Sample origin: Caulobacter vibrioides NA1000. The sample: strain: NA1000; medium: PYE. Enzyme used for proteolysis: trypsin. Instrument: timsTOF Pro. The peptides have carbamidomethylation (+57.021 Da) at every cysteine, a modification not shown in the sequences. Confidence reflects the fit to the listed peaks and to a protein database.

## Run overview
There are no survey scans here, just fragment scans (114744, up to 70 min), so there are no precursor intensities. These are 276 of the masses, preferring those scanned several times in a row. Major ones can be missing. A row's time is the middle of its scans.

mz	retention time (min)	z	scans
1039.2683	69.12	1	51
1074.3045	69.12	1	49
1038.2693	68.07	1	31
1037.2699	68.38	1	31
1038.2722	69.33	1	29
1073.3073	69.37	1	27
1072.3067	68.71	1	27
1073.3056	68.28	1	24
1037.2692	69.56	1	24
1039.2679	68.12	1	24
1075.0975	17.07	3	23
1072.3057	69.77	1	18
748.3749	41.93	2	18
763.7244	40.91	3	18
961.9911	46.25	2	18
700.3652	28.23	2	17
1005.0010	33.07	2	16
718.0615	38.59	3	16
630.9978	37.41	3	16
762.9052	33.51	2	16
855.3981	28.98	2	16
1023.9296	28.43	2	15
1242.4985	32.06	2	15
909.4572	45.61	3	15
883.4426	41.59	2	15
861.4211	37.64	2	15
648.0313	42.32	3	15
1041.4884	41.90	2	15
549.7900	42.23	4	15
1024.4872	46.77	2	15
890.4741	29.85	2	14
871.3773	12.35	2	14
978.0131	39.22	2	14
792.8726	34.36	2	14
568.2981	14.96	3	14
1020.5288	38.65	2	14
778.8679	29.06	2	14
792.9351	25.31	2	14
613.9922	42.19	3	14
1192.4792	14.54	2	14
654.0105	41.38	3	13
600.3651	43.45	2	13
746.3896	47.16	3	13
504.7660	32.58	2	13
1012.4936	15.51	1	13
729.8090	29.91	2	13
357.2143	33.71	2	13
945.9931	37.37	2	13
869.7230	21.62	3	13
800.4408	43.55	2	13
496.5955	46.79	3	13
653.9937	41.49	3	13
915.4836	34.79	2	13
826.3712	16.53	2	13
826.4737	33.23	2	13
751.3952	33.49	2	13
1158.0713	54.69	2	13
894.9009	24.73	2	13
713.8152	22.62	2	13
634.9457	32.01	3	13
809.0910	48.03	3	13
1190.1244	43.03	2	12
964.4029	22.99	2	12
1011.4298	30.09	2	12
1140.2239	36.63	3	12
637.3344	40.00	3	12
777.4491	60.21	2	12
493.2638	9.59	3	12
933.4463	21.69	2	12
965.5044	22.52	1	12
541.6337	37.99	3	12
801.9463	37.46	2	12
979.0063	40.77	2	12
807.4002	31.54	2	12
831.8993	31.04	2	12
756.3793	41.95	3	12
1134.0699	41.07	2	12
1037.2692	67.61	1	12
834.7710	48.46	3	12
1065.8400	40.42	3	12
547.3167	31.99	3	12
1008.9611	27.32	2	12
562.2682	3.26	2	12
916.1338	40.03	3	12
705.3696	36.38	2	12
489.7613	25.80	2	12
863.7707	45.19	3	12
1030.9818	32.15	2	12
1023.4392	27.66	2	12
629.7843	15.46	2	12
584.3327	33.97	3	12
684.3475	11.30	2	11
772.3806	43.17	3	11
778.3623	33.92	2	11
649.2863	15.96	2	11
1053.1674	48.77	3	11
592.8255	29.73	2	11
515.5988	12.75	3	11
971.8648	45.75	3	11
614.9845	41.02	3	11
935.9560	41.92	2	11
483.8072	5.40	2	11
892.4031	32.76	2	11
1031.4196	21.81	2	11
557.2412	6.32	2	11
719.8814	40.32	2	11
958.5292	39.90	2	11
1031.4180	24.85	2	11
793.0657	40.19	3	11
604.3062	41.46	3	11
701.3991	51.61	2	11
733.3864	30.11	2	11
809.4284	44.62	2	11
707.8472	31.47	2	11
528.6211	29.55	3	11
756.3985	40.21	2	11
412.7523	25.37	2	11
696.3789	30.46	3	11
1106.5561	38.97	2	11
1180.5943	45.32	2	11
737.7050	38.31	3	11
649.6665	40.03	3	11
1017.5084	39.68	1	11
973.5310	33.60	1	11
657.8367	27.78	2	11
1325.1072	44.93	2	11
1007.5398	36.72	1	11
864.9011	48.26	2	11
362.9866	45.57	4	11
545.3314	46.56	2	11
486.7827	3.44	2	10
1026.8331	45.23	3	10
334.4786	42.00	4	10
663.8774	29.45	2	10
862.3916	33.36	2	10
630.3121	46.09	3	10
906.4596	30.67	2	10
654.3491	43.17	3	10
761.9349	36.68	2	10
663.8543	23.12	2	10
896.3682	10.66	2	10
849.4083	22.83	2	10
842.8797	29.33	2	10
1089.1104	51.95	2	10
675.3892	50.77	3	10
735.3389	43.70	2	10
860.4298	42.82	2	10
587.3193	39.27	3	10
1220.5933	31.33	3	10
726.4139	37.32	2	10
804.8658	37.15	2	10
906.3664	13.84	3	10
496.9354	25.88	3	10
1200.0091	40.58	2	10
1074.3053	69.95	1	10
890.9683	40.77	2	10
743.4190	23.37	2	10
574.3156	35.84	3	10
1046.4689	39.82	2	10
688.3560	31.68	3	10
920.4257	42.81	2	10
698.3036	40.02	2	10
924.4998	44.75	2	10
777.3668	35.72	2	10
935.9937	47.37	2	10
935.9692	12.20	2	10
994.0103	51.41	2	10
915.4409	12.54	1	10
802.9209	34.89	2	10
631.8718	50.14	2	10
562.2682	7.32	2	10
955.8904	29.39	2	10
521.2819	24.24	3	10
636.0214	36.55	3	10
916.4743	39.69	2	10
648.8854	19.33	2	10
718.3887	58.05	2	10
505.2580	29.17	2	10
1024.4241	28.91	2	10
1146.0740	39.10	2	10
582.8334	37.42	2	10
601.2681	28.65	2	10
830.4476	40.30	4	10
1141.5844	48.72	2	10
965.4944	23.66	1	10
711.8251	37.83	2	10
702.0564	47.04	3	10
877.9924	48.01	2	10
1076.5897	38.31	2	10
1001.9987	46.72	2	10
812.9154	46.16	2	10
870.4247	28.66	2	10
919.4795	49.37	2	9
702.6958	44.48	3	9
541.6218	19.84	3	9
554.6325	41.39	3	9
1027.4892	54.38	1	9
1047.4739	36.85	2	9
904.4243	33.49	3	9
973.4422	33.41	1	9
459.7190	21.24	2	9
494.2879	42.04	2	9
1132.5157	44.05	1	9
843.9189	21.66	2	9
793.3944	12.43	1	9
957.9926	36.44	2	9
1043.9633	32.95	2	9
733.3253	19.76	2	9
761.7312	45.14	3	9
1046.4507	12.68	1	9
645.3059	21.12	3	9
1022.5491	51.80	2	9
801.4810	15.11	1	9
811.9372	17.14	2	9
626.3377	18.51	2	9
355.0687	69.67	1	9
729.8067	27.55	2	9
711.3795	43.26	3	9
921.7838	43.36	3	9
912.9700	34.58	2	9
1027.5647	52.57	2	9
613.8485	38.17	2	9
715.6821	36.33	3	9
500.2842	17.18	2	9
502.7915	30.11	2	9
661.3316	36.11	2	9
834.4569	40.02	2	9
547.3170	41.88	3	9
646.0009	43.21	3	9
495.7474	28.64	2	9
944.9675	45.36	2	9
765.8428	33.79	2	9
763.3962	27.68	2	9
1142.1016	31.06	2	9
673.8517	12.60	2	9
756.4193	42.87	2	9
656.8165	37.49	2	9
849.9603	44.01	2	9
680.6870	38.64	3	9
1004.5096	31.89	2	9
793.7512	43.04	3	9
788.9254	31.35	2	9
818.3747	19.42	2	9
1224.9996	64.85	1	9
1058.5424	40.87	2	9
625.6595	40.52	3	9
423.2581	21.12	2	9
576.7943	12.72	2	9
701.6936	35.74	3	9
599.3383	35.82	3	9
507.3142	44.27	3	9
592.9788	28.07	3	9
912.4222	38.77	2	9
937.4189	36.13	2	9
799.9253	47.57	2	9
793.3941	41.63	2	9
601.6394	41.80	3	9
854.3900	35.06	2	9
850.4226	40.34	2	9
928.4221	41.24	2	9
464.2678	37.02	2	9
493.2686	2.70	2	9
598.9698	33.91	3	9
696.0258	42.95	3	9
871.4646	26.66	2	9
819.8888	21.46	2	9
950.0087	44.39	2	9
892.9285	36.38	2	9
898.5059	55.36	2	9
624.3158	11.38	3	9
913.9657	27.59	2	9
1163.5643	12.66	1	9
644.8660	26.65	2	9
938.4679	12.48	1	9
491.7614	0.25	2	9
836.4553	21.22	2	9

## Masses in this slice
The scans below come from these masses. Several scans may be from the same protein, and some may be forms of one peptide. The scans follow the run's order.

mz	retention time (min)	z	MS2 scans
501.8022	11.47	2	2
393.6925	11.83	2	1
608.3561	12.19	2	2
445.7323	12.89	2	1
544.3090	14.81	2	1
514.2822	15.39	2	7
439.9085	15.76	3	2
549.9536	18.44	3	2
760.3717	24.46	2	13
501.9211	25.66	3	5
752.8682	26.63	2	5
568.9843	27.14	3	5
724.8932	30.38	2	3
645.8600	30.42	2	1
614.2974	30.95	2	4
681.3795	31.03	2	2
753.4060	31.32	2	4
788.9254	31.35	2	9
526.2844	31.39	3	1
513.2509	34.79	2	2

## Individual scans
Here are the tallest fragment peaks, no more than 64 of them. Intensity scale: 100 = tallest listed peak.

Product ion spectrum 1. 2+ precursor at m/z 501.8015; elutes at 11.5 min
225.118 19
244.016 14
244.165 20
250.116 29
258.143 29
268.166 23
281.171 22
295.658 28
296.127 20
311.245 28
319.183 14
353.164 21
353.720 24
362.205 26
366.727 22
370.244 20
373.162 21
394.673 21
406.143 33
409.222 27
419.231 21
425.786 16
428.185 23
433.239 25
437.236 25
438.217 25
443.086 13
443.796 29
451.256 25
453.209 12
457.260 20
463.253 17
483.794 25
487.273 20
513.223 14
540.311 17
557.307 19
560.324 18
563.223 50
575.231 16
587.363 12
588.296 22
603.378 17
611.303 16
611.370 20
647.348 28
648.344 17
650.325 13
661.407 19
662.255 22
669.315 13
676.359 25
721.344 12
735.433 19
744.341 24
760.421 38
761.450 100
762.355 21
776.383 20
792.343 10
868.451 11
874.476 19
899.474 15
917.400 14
Marked peaks: y4 (362.205), y6 +LK (603.378), y8 +TG (761.450), y3-NH3 (258.143)
Assignment: QITGLKSGAK
How sure: 0.90

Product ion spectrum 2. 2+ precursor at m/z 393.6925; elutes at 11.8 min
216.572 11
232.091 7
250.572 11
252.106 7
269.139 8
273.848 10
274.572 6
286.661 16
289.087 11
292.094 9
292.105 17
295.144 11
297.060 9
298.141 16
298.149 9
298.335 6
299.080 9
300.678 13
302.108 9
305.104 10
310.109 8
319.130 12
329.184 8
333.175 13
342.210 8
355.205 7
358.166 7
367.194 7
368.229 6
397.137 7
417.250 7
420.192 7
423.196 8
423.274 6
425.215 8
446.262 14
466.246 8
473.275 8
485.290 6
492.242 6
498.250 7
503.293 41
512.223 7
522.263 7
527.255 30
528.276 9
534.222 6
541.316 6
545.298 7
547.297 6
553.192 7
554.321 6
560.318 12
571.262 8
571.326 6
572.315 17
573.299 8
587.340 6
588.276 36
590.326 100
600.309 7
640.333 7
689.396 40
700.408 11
Marked peaks: no ion series assigned
Assignment: no peptide assigned

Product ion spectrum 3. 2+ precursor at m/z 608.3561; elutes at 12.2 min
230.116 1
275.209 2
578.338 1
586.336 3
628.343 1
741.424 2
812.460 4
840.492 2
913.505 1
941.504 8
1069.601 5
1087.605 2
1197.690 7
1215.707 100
Marked peaks: y2 +KK (275.209), b2 +TQ (230.116), b5 +LRE (628.343), b6 +I (741.424), b7 +A (812.460), b8 +E (941.504), b9 +K (1069.601), a8 (913.505), prec (1215.707)
Assignment: TQLREIAEKK
How sure: 0.99

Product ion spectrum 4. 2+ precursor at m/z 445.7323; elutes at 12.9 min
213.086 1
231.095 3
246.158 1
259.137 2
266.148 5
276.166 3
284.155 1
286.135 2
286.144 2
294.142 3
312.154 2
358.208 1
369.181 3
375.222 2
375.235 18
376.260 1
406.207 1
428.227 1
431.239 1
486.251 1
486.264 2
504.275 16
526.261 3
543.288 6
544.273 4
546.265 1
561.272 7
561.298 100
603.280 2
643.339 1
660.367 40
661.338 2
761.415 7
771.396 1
Marked peaks: y2 +TR (276.166), y3 +V (375.235), y4 +E (504.275), y5 +G (561.298), y6 +V (660.367), y7 +T (761.415), b2 +ET (231.095), y2-NH3 (259.137), y3-NH3 (358.208), y4-H2O (486.264), y5-H2O (543.288), y5-NH3 (544.273), y6-NH3 (643.339), b2-H2O (213.086), b3-H2O (312.154), b4-H2O (369.181)
Assignment: ETVGEVTR
How sure: 0.99

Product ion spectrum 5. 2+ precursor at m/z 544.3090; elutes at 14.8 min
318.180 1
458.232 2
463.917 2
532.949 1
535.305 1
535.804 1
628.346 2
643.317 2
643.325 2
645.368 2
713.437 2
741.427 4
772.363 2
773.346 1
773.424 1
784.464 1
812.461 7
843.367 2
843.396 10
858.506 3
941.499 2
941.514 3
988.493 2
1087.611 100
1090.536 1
Relative to scan 3, the neutral mass is about 128.09 Da lighter. The peaks in common include that scan's b5, b6, b7 and b8.
Marked peaks: y7 (858.506), b5 (628.346), b6 +I (741.427), b7 +A (812.461), b8 +E (941.499), a6 (713.437), a7 (784.464), prec-H2O 2+ (535.305), prec-NH3 2+ (535.804), prec (1087.611)
Assignment: TQLREIAEK
How sure: 0.90
Likely interfering peptide: FVAEGQGEPR (2+), giving b3 (318.180), y6 (643.317), y7 (772.363), y8 (843.396)

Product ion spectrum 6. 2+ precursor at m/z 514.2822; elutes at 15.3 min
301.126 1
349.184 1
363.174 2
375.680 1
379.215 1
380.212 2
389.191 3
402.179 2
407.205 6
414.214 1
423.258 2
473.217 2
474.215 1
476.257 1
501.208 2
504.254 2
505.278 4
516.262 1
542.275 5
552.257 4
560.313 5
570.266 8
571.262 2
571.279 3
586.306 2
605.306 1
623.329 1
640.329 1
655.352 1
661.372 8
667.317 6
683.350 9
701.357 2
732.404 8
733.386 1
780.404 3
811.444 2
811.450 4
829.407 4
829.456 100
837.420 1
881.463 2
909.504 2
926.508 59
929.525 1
Marked peaks: y3 +YLK (423.258), y4 +H (560.313), y5 +T (661.372), y6 +A (732.404), y7 +P (829.456), y8 +P (926.508), b6 (605.306), b8 +YL (881.463), y7-H2O (811.444), b4-H2O (349.184), b7-H2O 2+ (375.680), prec-H2O 2+ (505.278), int. THY (402.179), int. PATH (407.205), int. HYL (414.214), int. ATHY (473.217), int. PPATH (504.254), int. PATHY (570.266), int. PPATHY (667.317), int. PATHYL (683.350)
Assignment: TPPATHYLK
How sure: 0.99

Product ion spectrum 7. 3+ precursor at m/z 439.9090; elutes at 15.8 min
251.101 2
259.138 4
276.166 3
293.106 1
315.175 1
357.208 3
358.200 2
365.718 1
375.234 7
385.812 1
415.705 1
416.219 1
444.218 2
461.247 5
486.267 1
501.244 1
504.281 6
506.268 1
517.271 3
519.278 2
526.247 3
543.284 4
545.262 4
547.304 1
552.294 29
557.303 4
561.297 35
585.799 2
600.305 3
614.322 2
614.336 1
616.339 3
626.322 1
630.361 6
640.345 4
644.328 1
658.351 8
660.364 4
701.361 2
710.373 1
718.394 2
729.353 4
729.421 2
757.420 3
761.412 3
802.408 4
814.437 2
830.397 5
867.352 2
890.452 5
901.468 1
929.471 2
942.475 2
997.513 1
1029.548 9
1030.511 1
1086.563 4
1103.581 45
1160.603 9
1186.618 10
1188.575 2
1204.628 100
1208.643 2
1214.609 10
Compared with scan 4, the neutral mass is about 427.26 Da heavier. The peaks in common include scan 4's y2, y3, y4, y5, y6 and y7. Moved by the same mass: scan 4's b2 to 658.351 (b6 here).
Marked peaks: y2 +TR (276.166), y3 +V (375.234), y4 +E (504.281), y5 +G (561.297), y6 +V (660.364), y7 +T (761.412), y8 +E (890.452), y10 +GR (1103.581), y10 2+ (552.294), y11 +T (1204.628), b5 (557.303), b6 +T (658.351), b7 +V (757.420), b8 +G (814.437), y2-NH3 (259.138), y4-H2O (486.267), y5-H2O (543.284), y10-NH3 (1086.563), y11-H2O (1186.618), b6-H2O (640.345), a7 (729.421), int. TGR (315.175), int. TGRE (444.218)
Assignment: LTGRETVGEVTR
How sure: 0.99

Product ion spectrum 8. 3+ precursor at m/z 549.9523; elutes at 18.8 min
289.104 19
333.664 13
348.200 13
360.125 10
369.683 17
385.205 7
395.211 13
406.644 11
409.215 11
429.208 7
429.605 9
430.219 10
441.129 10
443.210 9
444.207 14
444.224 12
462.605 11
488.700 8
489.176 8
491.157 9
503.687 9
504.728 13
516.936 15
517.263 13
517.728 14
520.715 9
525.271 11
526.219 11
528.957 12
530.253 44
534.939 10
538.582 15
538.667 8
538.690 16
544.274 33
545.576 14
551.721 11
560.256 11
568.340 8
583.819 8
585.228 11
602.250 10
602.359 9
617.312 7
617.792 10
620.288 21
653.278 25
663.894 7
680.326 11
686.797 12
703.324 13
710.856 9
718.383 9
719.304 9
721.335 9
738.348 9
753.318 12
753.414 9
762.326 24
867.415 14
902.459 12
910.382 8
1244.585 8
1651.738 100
Marked peaks: y6 (602.359), y9 +AND (902.459), b7 2+ (409.215), b12 2+ (680.326), prec-NH3 3+ (544.274)
Assignment: KM[Oxidation]KDLNANDLEAAAK
How sure: 0.45
Close rivals: KM[Oxidation]KDLNANDIEAAAK 0.45
The I/L forms fit the peaks equally well.

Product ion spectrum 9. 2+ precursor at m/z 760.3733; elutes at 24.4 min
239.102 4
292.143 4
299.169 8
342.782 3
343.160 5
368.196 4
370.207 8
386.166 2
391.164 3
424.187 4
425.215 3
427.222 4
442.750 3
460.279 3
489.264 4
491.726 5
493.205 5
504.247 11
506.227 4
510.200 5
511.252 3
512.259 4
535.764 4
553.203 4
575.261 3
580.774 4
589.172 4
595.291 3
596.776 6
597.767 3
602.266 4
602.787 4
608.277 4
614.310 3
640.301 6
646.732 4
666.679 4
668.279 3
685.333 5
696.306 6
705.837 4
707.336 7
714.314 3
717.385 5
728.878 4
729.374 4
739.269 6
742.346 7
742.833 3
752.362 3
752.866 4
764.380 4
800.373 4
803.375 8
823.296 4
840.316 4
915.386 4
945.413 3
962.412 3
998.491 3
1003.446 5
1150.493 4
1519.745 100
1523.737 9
Marked peaks: y5 (489.264), y7 +DL (717.385), b3 +M[Oxidation]KD (391.164), b4 +L (504.247), b7 +NAN (803.375), b10 2+ +DLE (580.774), y10-H2O (998.491), prec (1519.745)
Assignment: M[Oxidation]KDLNANDLEAAAK
How sure: 0.45
Close rivals: M[Oxidation]KDLNANDIEAAAK 0.45
The I/L forms fit the peaks equally well.

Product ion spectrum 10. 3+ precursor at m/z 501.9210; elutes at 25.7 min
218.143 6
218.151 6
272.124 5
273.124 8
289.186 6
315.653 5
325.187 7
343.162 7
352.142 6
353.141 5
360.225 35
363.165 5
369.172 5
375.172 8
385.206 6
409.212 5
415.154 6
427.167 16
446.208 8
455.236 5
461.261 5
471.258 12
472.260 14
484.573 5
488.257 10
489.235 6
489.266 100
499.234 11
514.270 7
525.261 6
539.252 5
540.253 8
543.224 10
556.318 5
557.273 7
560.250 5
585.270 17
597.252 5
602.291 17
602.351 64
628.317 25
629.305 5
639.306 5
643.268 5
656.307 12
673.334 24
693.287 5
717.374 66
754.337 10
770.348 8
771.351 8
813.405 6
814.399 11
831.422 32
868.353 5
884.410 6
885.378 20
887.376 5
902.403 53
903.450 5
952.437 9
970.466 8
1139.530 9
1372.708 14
Marked peaks: y2 +AK (218.151), y3 +A (289.186), y4 +A (360.225), y5 +E (489.266), y6 +L (602.351), y7 +D (717.374), y8 +N (831.422), y13 (1372.708), b3 +MKD (375.172), b4 +L (488.257), b5 +N (602.291), b6 +A (673.334), b8 +ND (902.403), y5-H2O (471.258), y8-H2O (813.405), y8-NH3 (814.399), b5-NH3 (585.270), b6-NH3 (656.307), b7-NH3 (770.348), b8-NH3 (885.378), int. EAA (272.124), int. DLN (343.162), int. LEAA (385.206)
Assignment: MKDLNANDLEAAAK
How sure: 0.50
Close rivals: MKDLNANDIEAAAK 0.50
The I/L forms fit the peaks equally well.

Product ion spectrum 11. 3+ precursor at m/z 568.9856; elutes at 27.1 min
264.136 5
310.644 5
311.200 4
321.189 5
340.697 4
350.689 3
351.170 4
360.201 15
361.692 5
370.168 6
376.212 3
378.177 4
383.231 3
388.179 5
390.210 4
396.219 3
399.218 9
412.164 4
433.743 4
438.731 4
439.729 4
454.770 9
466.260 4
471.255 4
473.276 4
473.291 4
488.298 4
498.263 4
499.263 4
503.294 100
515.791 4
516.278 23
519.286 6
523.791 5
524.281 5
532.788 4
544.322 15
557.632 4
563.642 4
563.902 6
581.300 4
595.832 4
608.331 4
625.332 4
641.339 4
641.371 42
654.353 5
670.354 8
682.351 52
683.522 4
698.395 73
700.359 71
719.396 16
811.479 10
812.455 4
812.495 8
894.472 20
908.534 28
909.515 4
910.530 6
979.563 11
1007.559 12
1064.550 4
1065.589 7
Marked peaks: y3 +GQR (360.201), y4 +L (473.276), y5 +A (544.322), y6 +P (641.371), y6 2+ (321.189), y7 +G (698.395), y8 +I (811.479), y9 +P (908.534), y9 2+ (454.770), y10 2+ +P (503.294), b6 (516.278), b8 +PS (700.359), b8 2+ (350.689), b9 2+ +P (399.218), b10 +P (894.472), b11 +I (1007.559), b12 2+ +G (532.788), b6-H2O (498.263), b8-H2O (682.351), b9-H2O 2+ (390.210), b10-H2O 2+ (438.731), b12-H2O 2+ (523.791), b12-NH3 2+ (524.281), b14-NH3 2+ (608.331), a11 (979.563)
Assignment: KAGSATPSPPIGPALGQR
How sure: 0.99

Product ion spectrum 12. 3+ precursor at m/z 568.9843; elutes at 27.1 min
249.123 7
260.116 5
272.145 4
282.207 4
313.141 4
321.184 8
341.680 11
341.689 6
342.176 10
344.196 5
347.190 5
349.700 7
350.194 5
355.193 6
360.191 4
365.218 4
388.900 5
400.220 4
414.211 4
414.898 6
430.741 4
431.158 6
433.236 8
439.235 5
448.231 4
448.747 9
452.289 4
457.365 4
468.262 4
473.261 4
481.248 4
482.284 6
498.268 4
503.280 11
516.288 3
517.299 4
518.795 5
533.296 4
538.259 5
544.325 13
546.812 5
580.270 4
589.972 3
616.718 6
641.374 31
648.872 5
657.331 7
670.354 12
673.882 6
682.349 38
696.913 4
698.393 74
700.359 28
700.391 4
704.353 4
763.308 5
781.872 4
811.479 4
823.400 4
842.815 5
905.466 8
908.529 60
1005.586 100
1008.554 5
Same precursor as scan 11 and at about the same time. The peaks in common include that scan's b6, b8, y5, y6, y6 2+, y7, y8 and y9.
Marked peaks: y5 (544.325), y6 +P (641.374), y6 2+ (321.184), y7 +G (698.393), y7 2+ (349.700), y8 +I (811.479), y9 +P (908.529), y10 +P (1005.586), y11 2+ +S (546.812), b4 (344.196), b6 +AT (516.288), b8 +PS (700.359), b6-H2O (498.268), b8-H2O (682.349), b8-H2O 2+ (341.680), b8-NH3 2+ (342.176), int. PPIG (365.218)
Assignment: KAGSATPSPPIGPALGQR
How sure: 0.99

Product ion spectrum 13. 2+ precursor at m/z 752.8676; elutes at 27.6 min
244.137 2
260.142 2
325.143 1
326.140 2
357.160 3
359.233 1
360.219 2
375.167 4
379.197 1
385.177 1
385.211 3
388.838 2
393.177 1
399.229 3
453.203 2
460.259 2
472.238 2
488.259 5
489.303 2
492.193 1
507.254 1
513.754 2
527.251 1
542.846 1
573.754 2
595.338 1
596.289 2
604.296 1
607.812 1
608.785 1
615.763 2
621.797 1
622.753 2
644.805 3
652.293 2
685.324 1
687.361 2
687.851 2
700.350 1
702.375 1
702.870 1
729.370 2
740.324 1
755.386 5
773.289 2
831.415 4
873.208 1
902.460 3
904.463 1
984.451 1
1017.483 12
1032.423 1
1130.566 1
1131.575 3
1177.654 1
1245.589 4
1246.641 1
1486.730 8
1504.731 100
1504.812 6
Marked peaks: y4 (360.219), y8 (831.415), y9 +A (902.460), y10 +N[Deamidated] (1017.483), y11 +L (1130.566), y12 +D (1245.589), y13 2+ +K (687.361), b2 +MK (260.142), b3 +D (375.167), b4 +L (488.259), b11 2+ (608.785), y5-NH3 (472.238), y7-NH3 (700.350), b3-H2O (357.160), a4 (460.259), prec (1504.731)
Assignment: MKDLN[Deamidated]ANDLEAAAK
How sure: 0.50
Close rivals: MKDLN[Deamidated]ANDIEAAAK 0.50
The I/L forms fit the peaks equally well.

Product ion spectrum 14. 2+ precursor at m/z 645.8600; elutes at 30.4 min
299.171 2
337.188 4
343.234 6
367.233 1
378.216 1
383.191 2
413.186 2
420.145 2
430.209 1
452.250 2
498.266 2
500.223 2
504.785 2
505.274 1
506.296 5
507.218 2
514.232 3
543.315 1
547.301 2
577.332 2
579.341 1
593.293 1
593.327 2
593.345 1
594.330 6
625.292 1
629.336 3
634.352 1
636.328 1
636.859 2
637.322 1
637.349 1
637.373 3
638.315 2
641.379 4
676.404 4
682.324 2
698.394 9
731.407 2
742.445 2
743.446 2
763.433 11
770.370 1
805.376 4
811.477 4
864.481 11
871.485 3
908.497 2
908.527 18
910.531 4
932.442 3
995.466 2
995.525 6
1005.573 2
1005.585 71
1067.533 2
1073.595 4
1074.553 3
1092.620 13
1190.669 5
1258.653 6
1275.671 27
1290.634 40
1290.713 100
Compared with scan 12, the neutral mass is about 414.23 Da lighter. The peaks in common include scan 12's y6, y7, y8, y9 and y10.
Marked peaks: y6 (641.379), y7 +G (698.394), y8 +I (811.477), y9 +P (908.527), y10 +P (1005.585), y11 +S (1092.620), b4 (383.191), b6 +PI (593.327), prec-H2O 2+ (636.859), prec-NH3 2+ (637.349), prec (1290.713), int. LGQ (299.171)
Assignment: TPSPPIGPALGQR
How sure: 0.99

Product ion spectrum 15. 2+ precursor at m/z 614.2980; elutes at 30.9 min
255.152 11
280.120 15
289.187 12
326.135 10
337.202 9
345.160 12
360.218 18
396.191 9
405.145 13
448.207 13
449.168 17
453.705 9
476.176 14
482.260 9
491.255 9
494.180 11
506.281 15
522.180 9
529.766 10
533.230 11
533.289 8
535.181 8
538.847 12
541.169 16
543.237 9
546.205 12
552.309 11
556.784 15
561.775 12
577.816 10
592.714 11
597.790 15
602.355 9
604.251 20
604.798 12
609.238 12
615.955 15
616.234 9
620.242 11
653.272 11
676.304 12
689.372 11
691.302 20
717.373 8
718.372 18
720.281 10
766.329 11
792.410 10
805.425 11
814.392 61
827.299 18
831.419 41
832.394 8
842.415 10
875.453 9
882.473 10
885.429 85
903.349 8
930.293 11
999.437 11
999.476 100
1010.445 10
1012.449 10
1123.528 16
Marked peaks: y3 +AAK (289.187), y4 +A (360.218), y6 +LE (602.355), y7 +D (717.373), y8 +N[Ammonia-loss] (814.392), y9 +A (885.429), y10 +N (999.476), y11 2+ +L (556.784), b10 (1010.445), b3-NH3 (326.135), b4-H2O (396.191)
Assignment: DLNAN[Ammonia-loss]DLEAAAK
How sure: 0.30
Close rivals: DLNAN[Ammonia-loss]DIEAAAK 0.30; DLN[Ammonia-loss]ANDLEAAAK 0.10

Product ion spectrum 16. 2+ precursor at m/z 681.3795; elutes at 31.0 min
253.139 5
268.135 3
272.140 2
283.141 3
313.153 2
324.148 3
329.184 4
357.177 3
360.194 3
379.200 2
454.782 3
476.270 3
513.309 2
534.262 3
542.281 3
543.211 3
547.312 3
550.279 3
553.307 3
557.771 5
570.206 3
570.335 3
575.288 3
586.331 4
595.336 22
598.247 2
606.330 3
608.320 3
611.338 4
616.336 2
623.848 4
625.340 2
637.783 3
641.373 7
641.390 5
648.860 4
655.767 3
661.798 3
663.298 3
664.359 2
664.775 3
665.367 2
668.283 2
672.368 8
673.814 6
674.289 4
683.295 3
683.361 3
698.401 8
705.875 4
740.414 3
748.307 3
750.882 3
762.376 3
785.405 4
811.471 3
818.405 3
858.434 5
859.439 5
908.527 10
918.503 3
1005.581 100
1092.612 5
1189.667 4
Compared with scan 14, this peptide measures about 71.04 Da heavier. The peaks in common include scan 14's y6, y7, y8, y9, y10 and y11. Shifted by that mass: that scan's b6 to 664.359 (b7 here).
Marked peaks: y3 +GQR (360.194), y6 +PAL (641.373), y7 +G (698.401), y8 +I (811.471), y9 +P (908.527), y10 +P (1005.581), y11 +S (1092.612), y12 +P (1189.667), y12 2+ (595.336), b4 (357.177), b7 +PPI (664.359), y12-H2O 2+ (586.331), prec-H2O 2+ (672.368)
Assignment: ATPSPPIGPALGQR
How sure: 0.98

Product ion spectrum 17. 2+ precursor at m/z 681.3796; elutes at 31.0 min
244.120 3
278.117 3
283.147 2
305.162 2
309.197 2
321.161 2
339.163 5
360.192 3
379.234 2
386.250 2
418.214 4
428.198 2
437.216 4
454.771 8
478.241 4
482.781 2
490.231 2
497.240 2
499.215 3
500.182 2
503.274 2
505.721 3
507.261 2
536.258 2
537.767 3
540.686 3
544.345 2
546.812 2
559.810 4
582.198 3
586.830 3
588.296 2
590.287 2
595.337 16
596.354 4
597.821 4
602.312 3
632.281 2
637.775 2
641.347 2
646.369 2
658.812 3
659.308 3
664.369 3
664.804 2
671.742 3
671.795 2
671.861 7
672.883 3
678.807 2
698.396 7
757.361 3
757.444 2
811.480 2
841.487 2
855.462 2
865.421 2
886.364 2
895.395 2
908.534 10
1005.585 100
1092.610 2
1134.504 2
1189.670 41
Same precursor as scan 16 and at about the same time. Shared peaks include that scan's b7, y7, y8, y9, y10, y11, y12 and y12 2+.
Marked peaks: y7 (698.396), y8 +I (811.480), y9 +P (908.534), y9 2+ (454.771), y10 +P (1005.585), y11 +S (1092.610), y11 2+ (546.812), y12 +P (1189.670), y12 2+ (595.337), b7 (664.369), y12-NH3 2+ (586.830), b4-H2O (339.163)
Assignment: ATPSPPIGPALGQR
How sure: 0.99

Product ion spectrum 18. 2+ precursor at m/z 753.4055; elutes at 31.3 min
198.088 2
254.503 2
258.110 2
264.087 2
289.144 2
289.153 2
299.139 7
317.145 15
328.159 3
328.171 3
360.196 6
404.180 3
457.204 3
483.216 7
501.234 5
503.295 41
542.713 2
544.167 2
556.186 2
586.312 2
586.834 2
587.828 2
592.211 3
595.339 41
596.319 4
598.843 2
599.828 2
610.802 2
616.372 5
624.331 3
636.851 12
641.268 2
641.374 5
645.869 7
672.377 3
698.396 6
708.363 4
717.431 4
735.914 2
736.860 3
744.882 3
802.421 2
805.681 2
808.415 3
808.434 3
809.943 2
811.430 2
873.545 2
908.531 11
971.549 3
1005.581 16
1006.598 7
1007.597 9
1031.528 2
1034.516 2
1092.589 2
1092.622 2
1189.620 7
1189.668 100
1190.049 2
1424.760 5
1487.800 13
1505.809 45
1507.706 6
Against scan 17, this peptide measures about 144.05 Da heavier. Recurring here: that scan's y7, y9, y10, y11, y12 and y12 2+. Moved by the same mass: scan 17's b7 to 808.415 (b9 here).
Marked peaks: y3 +GQR (360.196), y6 +PAL (641.374), y7 +G (698.396), y9 +PI (908.531), y10 +P (1005.581), y10 2+ (503.295), y11 +S (1092.622), y12 +P (1189.668), y12 2+ (595.339), y13 2+ +T (645.869), b4 (317.145), b6 +PS (501.234), b9 +PPI (808.415), y12-NH3 2+ (586.834), y13-H2O 2+ (636.851), y14-H2O 2+ (672.377), b3-H2O (198.088), b4-H2O (299.139), b6-H2O (483.216), prec-NH3 2+ (744.882), prec (1505.809)
Assignment: GSATPSPPIGPALGQR
How sure: 0.99

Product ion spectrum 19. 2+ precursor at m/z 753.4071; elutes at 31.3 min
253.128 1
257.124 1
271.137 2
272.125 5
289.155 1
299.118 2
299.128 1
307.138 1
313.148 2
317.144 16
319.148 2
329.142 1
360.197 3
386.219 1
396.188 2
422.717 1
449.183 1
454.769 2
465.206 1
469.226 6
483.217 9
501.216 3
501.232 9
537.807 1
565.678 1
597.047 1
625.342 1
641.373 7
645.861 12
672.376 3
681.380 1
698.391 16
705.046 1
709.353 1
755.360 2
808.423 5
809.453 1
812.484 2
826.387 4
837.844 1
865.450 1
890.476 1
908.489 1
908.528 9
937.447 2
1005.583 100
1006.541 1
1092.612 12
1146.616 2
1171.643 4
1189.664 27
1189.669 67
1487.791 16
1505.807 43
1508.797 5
The same precursor as scan 18 and at about the same time. The peaks in common include scan 18's y3, y6, y7, y9, y10, y11, y12 and y13 2+.
Marked peaks: y3 +GQR (360.197), y6 +PAL (641.373), y7 +G (698.391), y9 +PI (908.528), y9 2+ (454.769), y10 +P (1005.583), y11 +S (1092.612), y12 +P (1189.669), y13 2+ +T (645.861), y14 2+ +A (681.380), b4 (317.144), b6 +PS (501.232), b9 +PPI (808.423), b10 +G (865.450), b13 +PAL (1146.616), y11-H2O 2+ (537.807), y12-H2O (1171.643), y14-H2O 2+ (672.376), b5-H2O (396.188), b6-H2O (483.217), prec (1505.807)
Assignment: GSATPSPPIGPALGQR
How sure: 0.99

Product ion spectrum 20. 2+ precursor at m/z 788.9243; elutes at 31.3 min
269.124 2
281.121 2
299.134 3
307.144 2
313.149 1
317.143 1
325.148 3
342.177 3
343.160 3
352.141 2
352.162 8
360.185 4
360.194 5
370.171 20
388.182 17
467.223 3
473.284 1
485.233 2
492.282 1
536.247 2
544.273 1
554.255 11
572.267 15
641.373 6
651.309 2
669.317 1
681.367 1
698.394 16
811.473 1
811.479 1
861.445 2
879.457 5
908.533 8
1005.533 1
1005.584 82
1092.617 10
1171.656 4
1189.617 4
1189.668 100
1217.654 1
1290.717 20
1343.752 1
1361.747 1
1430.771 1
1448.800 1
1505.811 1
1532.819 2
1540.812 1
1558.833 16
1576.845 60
Compared with scan 19, the neutral mass is about 71.03 Da heavier. Recurring here: scan 19's y6, y7, y9, y10, y11 and y12. Shifted by that mass: that scan's b4 to 388.182 (b5 here), b6 to 572.267 (b7 here), b9 to 879.457 (b10 here), b13 to 1217.654 (b14 here).
Marked peaks: y4 (473.284), y6 +PA (641.373), y7 +G (698.394), y8 +I (811.479), y9 +P (908.533), y10 +P (1005.584), y11 +S (1092.617), y12 +P (1189.668), y13 +T (1290.717), y14 +A (1361.747), y16 +GS (1505.811), b5 (388.182), b6 +P (485.233), b7 +S (572.267), b8 +P (669.317), b10 +PI (879.457), b14 (1217.654), y12-H2O (1171.656), y14-H2O (1343.752), y15-H2O (1430.771), b4-H2O (269.124), b5-H2O (370.171), b6-H2O (467.223), b7-H2O (554.255), b8-H2O (651.309), b10-H2O (861.445), a5 (360.185), a7 (544.273), prec (1576.845), int. GSAT (317.143), int. PSPPI (492.282)
Assignment: AGSATPSPPIGPALGQR
How sure: 0.99

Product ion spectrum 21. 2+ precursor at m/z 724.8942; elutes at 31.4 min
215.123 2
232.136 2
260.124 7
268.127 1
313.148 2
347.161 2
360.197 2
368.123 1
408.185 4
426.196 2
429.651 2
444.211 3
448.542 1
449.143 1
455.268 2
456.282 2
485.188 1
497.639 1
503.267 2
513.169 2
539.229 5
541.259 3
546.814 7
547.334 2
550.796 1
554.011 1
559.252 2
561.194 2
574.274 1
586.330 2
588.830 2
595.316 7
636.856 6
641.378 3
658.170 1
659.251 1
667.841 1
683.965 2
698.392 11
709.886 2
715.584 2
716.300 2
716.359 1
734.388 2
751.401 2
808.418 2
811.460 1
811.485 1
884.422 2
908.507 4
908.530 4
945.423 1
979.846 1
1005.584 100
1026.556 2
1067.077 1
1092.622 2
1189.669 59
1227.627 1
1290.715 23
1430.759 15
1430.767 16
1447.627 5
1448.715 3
Relative to scan 18, the neutral mass is about 57.02 Da lighter. The peaks in common include scan 18's y3, y6, y7, y9, y10, y11 and y12. Shifted by that mass: scan 18's b4 to 260.124 (b3 here), b6 to 444.211 (b5 here), b9 to 751.401 (b8 here).
Marked peaks: y3 +GQR (360.197), y6 +PAL (641.378), y7 +G (698.392), y8 +I (811.485), y9 +P (908.530), y10 +P (1005.584), y11 +S (1092.622), y11 2+ (546.814), y12 +P (1189.669), y13 +T (1290.715), b3 +SAT (260.124), b5 +PS (444.211), b6 +P (541.259), b8 +PI (751.401), b9 +G (808.418), y12-H2O 2+ (586.330), y13-H2O 2+ (636.856), b5-H2O (426.196)
Assignment: SATPSPPIGPALGQR
How sure: 0.99

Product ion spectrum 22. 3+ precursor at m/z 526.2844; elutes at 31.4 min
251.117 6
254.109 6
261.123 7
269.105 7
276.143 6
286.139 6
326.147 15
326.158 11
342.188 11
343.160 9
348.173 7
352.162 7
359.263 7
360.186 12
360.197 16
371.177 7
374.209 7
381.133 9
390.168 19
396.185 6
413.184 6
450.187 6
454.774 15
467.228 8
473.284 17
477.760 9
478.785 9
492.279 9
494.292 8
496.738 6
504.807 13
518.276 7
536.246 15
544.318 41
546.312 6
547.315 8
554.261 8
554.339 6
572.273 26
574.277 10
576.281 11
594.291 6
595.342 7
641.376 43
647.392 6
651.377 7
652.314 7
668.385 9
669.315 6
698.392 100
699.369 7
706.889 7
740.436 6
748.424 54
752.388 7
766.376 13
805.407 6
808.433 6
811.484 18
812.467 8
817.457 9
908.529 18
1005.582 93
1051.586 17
Same neutral mass as scan 20, in a different charge state and at about the same time. The peaks in common include that scan's b7, b8, y4, y6, y7, y8, y9 and y10.
Marked peaks: y3 +GQR (360.197), y4 +L (473.284), y5 +A (544.318), y6 +P (641.376), y7 +G (698.392), y8 +I (811.484), y9 +P (908.529), y9 2+ (454.774), y10 +P (1005.582), y12 2+ +PS (595.342), b7 (572.273), b8 +P (669.315), b9 +P (766.376), y3-H2O (342.188), b6-H2O (467.228), b7-H2O (554.261), int. TPS (286.139), int. PSPPI (492.279)
Assignment: AGSATPSPPIGPALGQR
How sure: 0.99

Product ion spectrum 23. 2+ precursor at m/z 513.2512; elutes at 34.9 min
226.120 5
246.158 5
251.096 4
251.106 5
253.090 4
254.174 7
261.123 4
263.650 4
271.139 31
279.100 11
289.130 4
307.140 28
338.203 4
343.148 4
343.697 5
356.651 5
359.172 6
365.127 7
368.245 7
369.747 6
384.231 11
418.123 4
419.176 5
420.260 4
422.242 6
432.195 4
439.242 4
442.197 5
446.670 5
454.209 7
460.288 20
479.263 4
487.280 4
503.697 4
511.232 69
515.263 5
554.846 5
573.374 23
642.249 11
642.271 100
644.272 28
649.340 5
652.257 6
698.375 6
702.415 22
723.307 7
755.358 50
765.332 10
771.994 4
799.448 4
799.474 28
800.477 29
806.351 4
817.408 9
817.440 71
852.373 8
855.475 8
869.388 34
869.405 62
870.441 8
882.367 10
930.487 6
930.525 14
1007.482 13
Marked peaks: y2 +CK (307.140), y3 +F (454.209), y4 +G (511.232), y5 +M (642.271), y6 +I (755.358), y7 +N (869.405), b3 +GVN (271.139), b5 +IM (515.263), y2-H2O (289.130), y7-NH3 (852.373), int. NIM (359.172), int. GFC (365.127)
Assignment: GVNIMGFCK
How sure: 0.99

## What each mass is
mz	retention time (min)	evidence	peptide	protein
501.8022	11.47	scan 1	QITGLKSGAK	rplK
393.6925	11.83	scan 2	no label	-
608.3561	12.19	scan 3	TQLREIAEKK	rplK
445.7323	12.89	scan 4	ETVGEVTR	rplK
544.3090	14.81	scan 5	TQLREIAEK	rplK
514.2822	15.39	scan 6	TPPATHYLK	rplK
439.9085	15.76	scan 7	LTGRETVGEVTR	rplK
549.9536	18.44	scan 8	KM[Oxidation]KDLNANDLEAAAK (I or L uncertain)	rplK
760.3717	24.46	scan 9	M[Oxidation]KDLNANDLEAAAK (I or L uncertain)	rplK
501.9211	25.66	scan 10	MKDLNANDLEAAAK (I or L uncertain)	rplK
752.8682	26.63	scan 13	MKDLN[Deamidated]ANDLEAAAK (I or L uncertain)	rplK
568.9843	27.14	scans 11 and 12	KAGSATPSPPIGPALGQR	rplK
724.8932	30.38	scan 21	SATPSPPIGPALGQR	rplK
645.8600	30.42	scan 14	TPSPPIGPALGQR	rplK
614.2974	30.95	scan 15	DLNAN[Ammonia-loss]DLEAAAK (only a guess)	rplK, if the peptide is right
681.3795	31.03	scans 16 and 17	ATPSPPIGPALGQR	rplK
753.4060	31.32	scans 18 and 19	GSATPSPPIGPALGQR	rplK
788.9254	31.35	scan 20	AGSATPSPPIGPALGQR	rplK
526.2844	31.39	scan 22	AGSATPSPPIGPALGQR	rplK
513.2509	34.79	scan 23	GVNIMGFCK	rplK

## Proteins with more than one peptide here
- Scans 1, 3, 4, 5, 6, 7, 8, 9, 10, 11, 12, 13, 14, 16, 17, 18, 19, 20, 21, 22 and 23: 15 peptides of Large ribosomal subunit protein uL11 (rplK, B8H0P4). These scans cover residues 14-40 and 73-127 of its 143 residues. Scan 15 may belong here too.